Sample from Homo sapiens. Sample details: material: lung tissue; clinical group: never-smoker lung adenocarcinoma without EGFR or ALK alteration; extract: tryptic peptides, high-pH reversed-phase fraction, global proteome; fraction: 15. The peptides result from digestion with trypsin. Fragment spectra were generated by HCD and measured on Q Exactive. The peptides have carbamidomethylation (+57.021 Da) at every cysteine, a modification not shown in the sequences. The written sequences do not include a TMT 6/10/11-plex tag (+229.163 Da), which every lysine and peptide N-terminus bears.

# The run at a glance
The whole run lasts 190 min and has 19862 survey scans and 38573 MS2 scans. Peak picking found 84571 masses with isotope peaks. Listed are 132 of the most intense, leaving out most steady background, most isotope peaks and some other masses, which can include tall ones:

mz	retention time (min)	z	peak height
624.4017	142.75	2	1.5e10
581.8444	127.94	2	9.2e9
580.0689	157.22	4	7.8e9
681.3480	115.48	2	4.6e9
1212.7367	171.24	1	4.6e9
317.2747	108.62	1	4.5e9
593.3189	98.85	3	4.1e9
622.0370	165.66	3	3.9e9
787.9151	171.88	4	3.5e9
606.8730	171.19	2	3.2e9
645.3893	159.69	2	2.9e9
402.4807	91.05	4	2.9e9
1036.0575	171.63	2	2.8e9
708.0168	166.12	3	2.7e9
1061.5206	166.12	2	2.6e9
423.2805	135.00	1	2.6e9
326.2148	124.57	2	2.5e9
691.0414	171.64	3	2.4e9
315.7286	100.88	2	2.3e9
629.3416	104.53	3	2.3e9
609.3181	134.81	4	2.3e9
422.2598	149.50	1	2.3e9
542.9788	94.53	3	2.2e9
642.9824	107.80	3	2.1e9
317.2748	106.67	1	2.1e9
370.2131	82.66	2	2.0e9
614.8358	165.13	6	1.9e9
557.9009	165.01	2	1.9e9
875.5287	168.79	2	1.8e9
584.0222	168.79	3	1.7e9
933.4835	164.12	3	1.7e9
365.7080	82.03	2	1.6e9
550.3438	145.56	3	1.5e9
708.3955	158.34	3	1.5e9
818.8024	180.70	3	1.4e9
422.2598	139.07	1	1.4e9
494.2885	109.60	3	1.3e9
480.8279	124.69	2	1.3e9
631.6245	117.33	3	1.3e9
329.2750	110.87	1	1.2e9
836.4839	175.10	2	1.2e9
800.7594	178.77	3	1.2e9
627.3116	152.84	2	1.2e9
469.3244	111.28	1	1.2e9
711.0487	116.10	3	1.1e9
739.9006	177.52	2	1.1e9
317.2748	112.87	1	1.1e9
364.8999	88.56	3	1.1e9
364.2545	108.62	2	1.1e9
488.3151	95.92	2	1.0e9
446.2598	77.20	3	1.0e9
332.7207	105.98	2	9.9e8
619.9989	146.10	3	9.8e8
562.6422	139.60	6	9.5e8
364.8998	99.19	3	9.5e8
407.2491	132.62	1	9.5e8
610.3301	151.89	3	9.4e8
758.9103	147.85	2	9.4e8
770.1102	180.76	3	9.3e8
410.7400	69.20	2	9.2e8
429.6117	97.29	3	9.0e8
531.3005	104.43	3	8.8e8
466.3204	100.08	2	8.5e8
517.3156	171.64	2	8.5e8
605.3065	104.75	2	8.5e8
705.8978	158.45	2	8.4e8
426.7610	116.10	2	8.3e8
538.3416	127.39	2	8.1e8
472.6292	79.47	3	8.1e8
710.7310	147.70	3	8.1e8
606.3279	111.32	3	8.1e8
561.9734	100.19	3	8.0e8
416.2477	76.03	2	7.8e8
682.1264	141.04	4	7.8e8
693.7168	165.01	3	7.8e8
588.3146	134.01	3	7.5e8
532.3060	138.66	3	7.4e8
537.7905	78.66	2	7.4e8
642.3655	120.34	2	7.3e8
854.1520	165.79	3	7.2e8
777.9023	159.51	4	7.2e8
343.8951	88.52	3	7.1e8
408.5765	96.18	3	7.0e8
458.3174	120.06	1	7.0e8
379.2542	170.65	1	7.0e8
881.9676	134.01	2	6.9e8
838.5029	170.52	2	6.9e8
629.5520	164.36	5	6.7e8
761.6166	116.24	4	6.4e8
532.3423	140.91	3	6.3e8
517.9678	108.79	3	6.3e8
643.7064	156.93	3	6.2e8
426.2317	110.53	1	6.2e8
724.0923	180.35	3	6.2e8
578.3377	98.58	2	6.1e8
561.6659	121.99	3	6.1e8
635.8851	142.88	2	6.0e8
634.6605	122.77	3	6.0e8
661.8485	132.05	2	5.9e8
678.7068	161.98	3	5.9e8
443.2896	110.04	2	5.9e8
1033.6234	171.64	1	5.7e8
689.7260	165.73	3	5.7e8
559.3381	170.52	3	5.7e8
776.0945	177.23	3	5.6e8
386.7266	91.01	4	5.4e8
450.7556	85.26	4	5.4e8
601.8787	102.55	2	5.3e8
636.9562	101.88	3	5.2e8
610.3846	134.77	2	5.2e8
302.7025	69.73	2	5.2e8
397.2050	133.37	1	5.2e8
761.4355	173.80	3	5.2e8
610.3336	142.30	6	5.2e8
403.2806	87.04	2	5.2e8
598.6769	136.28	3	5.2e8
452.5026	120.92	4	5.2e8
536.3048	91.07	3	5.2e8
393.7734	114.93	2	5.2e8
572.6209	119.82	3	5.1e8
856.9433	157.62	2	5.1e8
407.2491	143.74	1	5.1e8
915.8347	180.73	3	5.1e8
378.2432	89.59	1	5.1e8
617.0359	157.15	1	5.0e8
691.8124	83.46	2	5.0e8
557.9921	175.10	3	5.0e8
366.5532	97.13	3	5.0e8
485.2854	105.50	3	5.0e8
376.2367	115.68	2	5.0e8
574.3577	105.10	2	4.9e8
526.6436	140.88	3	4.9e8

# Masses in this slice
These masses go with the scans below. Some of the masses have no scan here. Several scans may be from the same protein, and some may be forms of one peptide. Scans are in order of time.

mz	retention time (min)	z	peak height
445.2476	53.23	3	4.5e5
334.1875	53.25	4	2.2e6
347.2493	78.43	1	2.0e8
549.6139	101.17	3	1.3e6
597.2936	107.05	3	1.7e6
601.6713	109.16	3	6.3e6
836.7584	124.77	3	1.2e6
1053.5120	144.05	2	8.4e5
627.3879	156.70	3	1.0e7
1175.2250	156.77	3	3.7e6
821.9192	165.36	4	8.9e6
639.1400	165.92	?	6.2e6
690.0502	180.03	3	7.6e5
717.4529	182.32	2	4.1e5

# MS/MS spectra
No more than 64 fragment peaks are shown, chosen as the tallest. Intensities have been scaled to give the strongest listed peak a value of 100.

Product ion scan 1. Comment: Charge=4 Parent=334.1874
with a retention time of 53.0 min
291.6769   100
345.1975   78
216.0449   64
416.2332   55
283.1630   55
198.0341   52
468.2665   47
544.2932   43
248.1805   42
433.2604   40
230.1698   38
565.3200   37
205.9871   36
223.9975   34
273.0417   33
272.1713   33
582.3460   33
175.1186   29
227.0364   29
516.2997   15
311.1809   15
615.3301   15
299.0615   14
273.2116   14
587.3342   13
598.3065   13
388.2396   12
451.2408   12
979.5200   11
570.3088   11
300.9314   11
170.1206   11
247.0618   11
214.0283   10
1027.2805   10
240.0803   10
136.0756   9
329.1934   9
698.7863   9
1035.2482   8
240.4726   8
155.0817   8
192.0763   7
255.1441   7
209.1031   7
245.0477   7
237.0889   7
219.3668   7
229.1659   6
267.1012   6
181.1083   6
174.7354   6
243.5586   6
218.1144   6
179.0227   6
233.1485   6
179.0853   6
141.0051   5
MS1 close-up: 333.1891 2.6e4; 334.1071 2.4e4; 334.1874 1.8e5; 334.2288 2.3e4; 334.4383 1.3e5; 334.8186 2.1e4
Labelled peaks: y1 +R 175.1186, y2 +P 272.1713, y5 +PGR 582.3460, y5(2+) 291.6769, y6(3+) +H 240.4726, b1 +D 345.1975, b2 +A 416.2332, b3 +Q 544.2932, b4 +A 615.3301, y2-17 255.1441, y4-17 468.2665, y5-17 565.3200, y5-17(2+) 283.1630, y8-17(2+) 451.2408, b4-17 598.3065, a2 388.2396, a3 516.2997, a4 587.3342, int. PG 155.0817, int. AH-28 181.1083, int. AH 209.1031, int. PGR 311.1809, intact tag 230.1698
Possible identities:
- DAQAHPGRPR | 99%
From: Lysosomal alpha-glucosidase (GAA, P10253)

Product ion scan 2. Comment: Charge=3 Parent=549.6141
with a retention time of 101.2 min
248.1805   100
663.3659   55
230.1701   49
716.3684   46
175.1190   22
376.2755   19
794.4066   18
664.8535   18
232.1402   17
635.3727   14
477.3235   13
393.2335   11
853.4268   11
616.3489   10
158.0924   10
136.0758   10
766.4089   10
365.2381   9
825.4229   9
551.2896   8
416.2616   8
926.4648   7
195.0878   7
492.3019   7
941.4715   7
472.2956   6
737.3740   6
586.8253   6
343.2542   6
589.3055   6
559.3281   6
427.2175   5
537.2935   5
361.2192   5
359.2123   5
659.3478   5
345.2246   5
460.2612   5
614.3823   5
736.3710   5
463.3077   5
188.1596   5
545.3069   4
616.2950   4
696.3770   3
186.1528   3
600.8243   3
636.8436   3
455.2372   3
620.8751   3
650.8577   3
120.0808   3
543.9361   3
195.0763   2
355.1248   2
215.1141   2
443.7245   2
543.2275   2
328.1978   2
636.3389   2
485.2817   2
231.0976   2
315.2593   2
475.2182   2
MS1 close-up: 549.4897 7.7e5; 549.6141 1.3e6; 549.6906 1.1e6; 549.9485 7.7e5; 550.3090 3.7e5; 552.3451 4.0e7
Labelled peaks: y1 +R 175.1190, y2 +G 232.1402, y3 +L 345.2246, y4 +A 416.2616, y5 +E 545.3069, y6 +N 659.3478, y7 +G 716.3684, y8 +H 853.4268, y8(2+) 427.2175, b1 +Y 393.2335, b2 +V 492.3019, b4 +GN 663.3659, b5 +M 794.4066, b9(2+) 616.2950, y1-17 158.0924, y2-17 215.1141, y3-17 328.1978, a1 365.2381, a4 635.3727, a5 766.4089, precursor-17(3+) 543.9361, immonium Y 136.0758, intact tag 230.1701
Possible identities:
- YVGNMHGNEALGR | 99%
From: Carboxypeptidase N catalytic chain (CPN1, P15169)

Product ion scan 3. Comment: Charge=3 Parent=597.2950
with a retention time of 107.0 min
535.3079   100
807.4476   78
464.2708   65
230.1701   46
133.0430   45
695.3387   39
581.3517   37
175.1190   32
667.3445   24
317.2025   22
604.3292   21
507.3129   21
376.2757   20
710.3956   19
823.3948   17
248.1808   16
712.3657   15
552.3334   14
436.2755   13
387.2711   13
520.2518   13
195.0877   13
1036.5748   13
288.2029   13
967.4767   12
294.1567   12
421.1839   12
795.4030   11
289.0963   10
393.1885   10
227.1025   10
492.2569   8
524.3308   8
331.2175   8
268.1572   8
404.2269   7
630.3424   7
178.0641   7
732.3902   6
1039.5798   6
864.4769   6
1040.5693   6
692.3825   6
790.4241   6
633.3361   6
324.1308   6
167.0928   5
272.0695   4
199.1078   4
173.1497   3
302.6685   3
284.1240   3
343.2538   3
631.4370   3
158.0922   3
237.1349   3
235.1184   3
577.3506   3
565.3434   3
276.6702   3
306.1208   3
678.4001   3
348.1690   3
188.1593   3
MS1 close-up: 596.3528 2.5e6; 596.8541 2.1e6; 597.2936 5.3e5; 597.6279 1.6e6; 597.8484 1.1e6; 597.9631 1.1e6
Labelled peaks: y1 +R 175.1190, y2 +L 288.2029, y3 +V 387.2711, y4 +H 524.3308, y5 +G 581.3517, y6 +E 710.3956, y7 +P 807.4476, y7(2+) 404.2269, y8 +C 967.4767, b1 +S 317.2025, b2 +F 464.2708, b3 +A 535.3079, b4 +C 695.3387, b5 +Q 823.3948, y1-17 158.0922, y6-18 692.3825, y7-17 790.4241, a2 436.2755, a3 507.3129, a4 667.3445, a5 795.4030, int. GH-28 167.0928, int. GH 195.0877, int. PE-28 199.1078, int. PE 227.1025, int. HV 237.1349, int. PEG 284.1240, int. CQ 289.0963, int. GHV 294.1567, int. EGH-18 306.1208, int. EGH 324.1308, int. PEGH 421.1839, int. PEGHV 520.2518, int. PEGHVL 633.3361, immonium C(cam) 133.0430, intact tag 230.1701
Possible identities:
- SFACQCPEGHVLR | 99%
From: Matrilin-2 (MATN2, O00339)

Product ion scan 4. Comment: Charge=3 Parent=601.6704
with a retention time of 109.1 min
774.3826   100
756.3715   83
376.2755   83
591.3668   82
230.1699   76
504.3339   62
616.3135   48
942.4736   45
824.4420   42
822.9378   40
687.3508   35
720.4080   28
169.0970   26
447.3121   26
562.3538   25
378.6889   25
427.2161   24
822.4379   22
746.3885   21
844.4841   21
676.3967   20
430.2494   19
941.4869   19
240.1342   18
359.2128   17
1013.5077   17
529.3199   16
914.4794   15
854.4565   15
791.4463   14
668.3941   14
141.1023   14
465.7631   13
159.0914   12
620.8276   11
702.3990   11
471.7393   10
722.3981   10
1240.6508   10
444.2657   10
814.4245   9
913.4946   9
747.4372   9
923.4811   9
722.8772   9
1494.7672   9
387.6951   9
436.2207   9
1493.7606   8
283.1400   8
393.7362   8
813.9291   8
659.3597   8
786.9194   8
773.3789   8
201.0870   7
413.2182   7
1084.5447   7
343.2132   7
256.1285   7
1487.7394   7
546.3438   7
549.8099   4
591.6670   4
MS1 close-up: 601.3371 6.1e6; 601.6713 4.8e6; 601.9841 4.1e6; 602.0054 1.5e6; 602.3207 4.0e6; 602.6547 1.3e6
Labelled peaks: y1 +K 376.2755, y2 +W 562.3538, y3 +N 676.3967, y4 +A 747.4372, y5 +P 844.4841, y11(2+) 722.3981, b1 +E 359.2128, b2 +A 430.2494, b3 +V 529.3199, b4(2+) +R 343.2132, b10 1240.6508, b10(2+) 620.8276, b4-17 668.3941, b6-17 854.4565, b7-17 941.4869, int. SPA 256.1285, int. PAN 283.1400, immonium W 159.0914, intact tag 230.1699
Possible identities:
- EAVREGSPANWK at M+1 | 99%
From: Actin-like protein 6A (ACTL6A, O96019)

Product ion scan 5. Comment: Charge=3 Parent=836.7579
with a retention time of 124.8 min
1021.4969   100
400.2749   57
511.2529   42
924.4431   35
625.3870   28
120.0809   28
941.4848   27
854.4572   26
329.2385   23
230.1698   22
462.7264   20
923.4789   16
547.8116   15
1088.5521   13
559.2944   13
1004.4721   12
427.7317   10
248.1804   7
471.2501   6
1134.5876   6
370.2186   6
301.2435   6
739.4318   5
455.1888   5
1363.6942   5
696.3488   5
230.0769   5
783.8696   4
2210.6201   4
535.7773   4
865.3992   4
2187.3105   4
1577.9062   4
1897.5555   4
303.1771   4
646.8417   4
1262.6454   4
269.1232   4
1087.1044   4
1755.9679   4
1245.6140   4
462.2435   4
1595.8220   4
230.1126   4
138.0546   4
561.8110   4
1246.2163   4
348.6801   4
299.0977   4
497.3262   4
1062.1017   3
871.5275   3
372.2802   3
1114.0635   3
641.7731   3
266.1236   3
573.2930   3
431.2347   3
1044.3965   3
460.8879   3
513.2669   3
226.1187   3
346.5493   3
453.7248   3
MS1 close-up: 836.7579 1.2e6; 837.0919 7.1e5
Labelled peaks: y2 +QR 303.1771, y3 +Q 431.2347, y4 +Q 559.2944, y5 +H 696.3488, y5(2+) 348.6801, y7 +PM 924.4431, y7(2+) 462.7264, y8 +P 1021.4969, y8(2+) 511.2529, y9 +L 1134.5876, y10 +Q 1262.6454, y11 +T 1363.6942, b1 +V 329.2385, b2 +A 400.2749, b3 +P 497.3262, b4 +Q 625.3870, b5 +N 739.4318, b6 +D 854.4572, b7 +S 941.4848, b8 +F 1088.5521, y8-17 1004.4721, y10-17 1245.6140, b7-18 923.4789, a1 301.2435, a2 372.2802, int. PQ 226.1187, int. ND 230.0769, int. TQ 230.1126, int. HQ 266.1236, int. PQND 455.1888, immonium F 120.0809, intact tag 230.1698
Possible identities:
- VAPQNDSFGTQLPPMHQQQR | 99%
From: a variant or close relative of Far upstream element-binding protein 1 (FUBP1, Q96AE4)

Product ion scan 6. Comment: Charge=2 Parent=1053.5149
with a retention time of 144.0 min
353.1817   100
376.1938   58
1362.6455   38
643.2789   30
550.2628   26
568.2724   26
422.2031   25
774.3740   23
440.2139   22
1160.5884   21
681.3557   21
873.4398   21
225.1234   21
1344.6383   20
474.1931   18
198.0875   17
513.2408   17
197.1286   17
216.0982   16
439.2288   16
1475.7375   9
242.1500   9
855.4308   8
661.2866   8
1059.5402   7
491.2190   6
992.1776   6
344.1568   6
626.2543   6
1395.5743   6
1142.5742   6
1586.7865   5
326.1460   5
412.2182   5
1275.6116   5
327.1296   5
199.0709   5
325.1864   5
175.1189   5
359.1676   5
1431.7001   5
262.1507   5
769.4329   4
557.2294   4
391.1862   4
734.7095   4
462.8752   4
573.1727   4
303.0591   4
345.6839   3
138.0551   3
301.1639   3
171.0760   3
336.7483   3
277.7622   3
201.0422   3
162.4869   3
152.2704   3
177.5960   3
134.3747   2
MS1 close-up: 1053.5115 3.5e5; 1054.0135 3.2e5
Labelled peaks: -
Possible identities: unidentified

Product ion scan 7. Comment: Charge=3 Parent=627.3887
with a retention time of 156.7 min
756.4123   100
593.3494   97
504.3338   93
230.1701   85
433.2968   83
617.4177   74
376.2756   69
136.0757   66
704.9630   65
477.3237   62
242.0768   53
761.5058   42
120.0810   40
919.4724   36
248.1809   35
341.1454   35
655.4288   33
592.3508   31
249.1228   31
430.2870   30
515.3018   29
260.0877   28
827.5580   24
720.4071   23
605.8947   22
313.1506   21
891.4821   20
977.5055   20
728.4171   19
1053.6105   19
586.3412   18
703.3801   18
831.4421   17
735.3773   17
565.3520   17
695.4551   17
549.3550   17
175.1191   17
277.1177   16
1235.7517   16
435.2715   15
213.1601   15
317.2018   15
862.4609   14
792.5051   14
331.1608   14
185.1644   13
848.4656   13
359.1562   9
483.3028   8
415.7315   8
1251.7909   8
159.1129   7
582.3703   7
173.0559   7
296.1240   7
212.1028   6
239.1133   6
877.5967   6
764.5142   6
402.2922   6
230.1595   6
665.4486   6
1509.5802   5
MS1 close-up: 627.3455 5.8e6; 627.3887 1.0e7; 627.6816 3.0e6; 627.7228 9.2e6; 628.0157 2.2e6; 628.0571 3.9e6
Labelled peaks: -
Possible identities: no peptide assigned

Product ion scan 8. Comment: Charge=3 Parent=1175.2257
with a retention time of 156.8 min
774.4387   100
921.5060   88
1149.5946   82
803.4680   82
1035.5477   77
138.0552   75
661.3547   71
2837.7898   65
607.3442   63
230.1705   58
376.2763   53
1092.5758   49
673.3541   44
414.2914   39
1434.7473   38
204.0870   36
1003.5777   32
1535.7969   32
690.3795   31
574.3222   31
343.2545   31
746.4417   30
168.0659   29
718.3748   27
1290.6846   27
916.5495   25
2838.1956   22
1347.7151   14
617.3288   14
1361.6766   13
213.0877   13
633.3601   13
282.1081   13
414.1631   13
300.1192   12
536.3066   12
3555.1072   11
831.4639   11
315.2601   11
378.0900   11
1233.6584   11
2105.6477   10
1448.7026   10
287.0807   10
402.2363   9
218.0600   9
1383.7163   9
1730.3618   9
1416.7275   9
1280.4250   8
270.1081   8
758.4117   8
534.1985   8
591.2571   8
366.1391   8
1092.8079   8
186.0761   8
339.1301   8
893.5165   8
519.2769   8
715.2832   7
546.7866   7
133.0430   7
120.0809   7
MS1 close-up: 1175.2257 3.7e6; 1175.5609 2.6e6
Labelled peaks: y1 +K 376.2763, y2 +C 536.3066, y3 +A 607.3442, b1 +I 343.2545, b2 +A 414.2914, b3 +C 574.3222, b4 +S 661.3547, b5 +L 774.4387, b6 +F 921.5060, b7 +N 1035.5477, b8 +G 1092.5758, b9 +G 1149.5946, b11 +PD 1361.6766, b12 +S 1448.7026, y2-17 519.2769, y4-64 690.3795, y5-64 803.4680, y6-64 916.5495, y7-64 1003.5777, y11-64 1347.7151, y12-64 1434.7473, y13-64 1535.7969, a1 315.2601, a4 633.3601, a5 746.4417, a6 893.5165, int. PD 213.0877, int. CG 218.0600, int. GPD 270.1081, int. PDS-18 282.1081, int. PDS 300.1192, int. CGC 378.0900, immonium F 120.0809, immonium C(cam) 133.0430, intact tag 230.1705
Possible identities:
- IACSLFNGGPDSCGCVTSGGTESILM[+15.9949]ACK | 90%
From: Sphingosine-1-phosphate lyase 1 (SGPL1, O95470)

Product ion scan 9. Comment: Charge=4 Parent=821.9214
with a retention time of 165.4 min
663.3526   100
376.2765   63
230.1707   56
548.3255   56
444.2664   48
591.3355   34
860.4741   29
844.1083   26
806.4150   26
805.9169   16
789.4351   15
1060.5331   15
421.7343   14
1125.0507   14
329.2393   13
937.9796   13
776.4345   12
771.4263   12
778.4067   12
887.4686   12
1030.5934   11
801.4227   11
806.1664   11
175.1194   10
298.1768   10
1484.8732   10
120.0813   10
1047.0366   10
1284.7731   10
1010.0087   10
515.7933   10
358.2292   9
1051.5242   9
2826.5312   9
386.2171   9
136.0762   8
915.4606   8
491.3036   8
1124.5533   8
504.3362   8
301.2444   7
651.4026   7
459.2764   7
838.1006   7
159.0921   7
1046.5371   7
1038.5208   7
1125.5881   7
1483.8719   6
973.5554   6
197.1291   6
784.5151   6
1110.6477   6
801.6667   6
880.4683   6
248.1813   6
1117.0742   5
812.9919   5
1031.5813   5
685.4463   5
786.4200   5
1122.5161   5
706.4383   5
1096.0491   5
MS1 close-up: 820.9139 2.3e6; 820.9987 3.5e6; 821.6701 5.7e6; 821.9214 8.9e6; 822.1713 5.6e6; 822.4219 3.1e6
Labelled peaks: y1 +K 376.2765, y2 +D 491.3036, y3 +G 548.3255, y4 +D 663.3526, y5 +I 776.4345, b1 +V 329.2393, b2 +D 444.2664, b3 +F 591.3355, b5 +PT 789.4351, b6 +A 860.4741, b7 +I 973.5554, b14(2+) 880.4683, b15(2+) +D 937.9796, b17(2+) +GS 1010.0087, b18(2+) +T 1060.5331, b19(2+) +L 1117.0742, y6-18 887.4686, b5-18 771.4263, b18-18(2+) 1051.5242, a1 301.2444, precursor-64(4+) 805.9169, immonium F 120.0813, intact tag 230.1707, precursor-64(4+) iso1 806.1664, precursor-64(4+) iso2 806.4150
Possible identities:
- VDFPTAIGMVVERDDGSTLM[+15.9949]EIDGDK | 90%
From: Actin-like protein 6A (ACTL6A, O96019)

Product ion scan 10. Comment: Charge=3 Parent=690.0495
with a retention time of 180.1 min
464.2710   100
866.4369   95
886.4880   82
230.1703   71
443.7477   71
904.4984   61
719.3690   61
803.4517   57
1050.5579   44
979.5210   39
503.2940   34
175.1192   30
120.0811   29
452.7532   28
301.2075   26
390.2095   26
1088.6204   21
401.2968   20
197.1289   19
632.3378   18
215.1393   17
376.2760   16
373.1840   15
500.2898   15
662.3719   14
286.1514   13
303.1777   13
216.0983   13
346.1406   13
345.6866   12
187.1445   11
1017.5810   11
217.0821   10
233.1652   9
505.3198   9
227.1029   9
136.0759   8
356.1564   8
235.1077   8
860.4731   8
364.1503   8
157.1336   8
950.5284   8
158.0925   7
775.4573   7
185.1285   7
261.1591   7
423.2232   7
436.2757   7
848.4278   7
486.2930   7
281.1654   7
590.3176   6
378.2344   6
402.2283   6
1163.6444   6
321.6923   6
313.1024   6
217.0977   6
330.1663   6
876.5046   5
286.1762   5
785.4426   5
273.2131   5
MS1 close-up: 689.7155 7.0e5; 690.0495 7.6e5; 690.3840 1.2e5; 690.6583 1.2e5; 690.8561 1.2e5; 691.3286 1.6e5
Labelled peaks: y1 +R 175.1192, y2 +Q 303.1777, y3 +S 390.2095, y4 +I 503.2940, y5 +E 632.3378, y6 +S 719.3690, y7 +F 866.4369, y8 +I 979.5210, y9 +A 1050.5579, y10 +L 1163.6444, b1 +A 301.2075, b2 +Y 464.2710, b5 +PEL 803.4517, b6 +T 904.4984, b7 +L 1017.5810, b8 +A 1088.6204, y1-17 158.0925, y2-17 286.1514, y3-17 373.1840, y7-18 848.4278, b5-18 785.4426, b6-18 886.4880, a1 273.2131, a2 436.2757, a5 775.4573, a6 876.5046, int. LA-28 157.1336, int. LA 185.1285, int. LT-28 187.1445, int. LT-18 197.1289, int. LT 215.1393, int. SQ 216.0983, int. SE 217.0821, int. FS-18 217.0977, int. PE 227.1029, int. IF-28 233.1652, int. FS 235.1077, int. IF 261.1591, int. TLA 286.1762, int. SEI 330.1663, int. FSE-18 346.1406, int. FSE 364.1503, immonium F 120.0811, immonium Y 136.0759, intact tag 230.1703
Possible identities:
- AYPELTLAIFSEISQR at M+1 | 99%
From: Protein furry homolog-like (FRYL, O94915)

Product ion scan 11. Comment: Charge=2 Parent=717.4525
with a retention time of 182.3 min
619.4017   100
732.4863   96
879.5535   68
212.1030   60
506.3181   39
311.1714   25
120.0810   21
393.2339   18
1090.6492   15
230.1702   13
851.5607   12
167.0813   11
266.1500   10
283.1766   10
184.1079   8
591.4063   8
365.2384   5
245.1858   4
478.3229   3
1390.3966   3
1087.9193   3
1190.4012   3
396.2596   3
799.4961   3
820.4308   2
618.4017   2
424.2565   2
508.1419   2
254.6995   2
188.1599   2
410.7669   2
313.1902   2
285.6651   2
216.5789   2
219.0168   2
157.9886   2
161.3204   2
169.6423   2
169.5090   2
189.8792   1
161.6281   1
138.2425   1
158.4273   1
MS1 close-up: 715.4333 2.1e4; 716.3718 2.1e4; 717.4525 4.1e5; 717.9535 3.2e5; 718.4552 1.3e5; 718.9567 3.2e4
Labelled peaks: y2 +LL 245.1858, b1 +Y 393.2339, b2 +L 506.3181, b3 +L 619.4017, b4 +L 732.4863, b5 +F 879.5535, b7 +PN 1090.6492, a1 365.2384, a2 478.3229, a3 591.4063, a5 851.5607, int. PN-28 184.1079, int. PN 212.1030, int. PNV 311.1714, int. PNVL 424.2565, immonium F 120.0810, intact tag 230.1702
Possible identities:
- YLLLFPNVLL | 99%
From: Rho guanine nucleotide exchange factor 7 (ARHGEF7, Q14155)

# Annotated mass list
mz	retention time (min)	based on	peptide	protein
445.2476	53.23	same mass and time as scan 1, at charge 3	DAQAHPGRPR	GAA
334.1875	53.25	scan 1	DAQAHPGRPR	GAA
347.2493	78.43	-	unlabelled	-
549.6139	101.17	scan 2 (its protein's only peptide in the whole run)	YVGNMHGNEALGR	CPN1 (rests on one peptide)
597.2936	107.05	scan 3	SFACQCPEGHVLR	MATN2
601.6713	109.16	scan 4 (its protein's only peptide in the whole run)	EAVREGSPANWK at M+1	ACTL6A (rests on one peptide)
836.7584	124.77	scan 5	VAPQNDSFGTQLPPMHQQQR	a variant or close relative of FUBP1
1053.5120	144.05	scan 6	unlabelled	-
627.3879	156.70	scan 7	unlabelled	-
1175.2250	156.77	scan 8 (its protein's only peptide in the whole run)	IACSLFNGGPDSCGCVTSGGTESILM[+15.9949]ACK	SGPL1 (rests on one peptide)
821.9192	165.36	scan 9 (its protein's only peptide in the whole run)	VDFPTAIGMVVERDDGSTLM[+15.9949]EIDGDK	ACTL6A (rests on one peptide)
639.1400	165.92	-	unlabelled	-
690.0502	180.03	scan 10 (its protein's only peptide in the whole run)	AYPELTLAIFSEISQR at M+1	FRYL (rests on one peptide)
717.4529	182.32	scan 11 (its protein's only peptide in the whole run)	YLLLFPNVLL	ARHGEF7 (rests on one peptide)

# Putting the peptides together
- Scans 4 and 9: 2 peptides of Actin-like protein 6A (ACTL6A, O96019). These scans cover residues 35-60 and 227-238 of its 429 residues.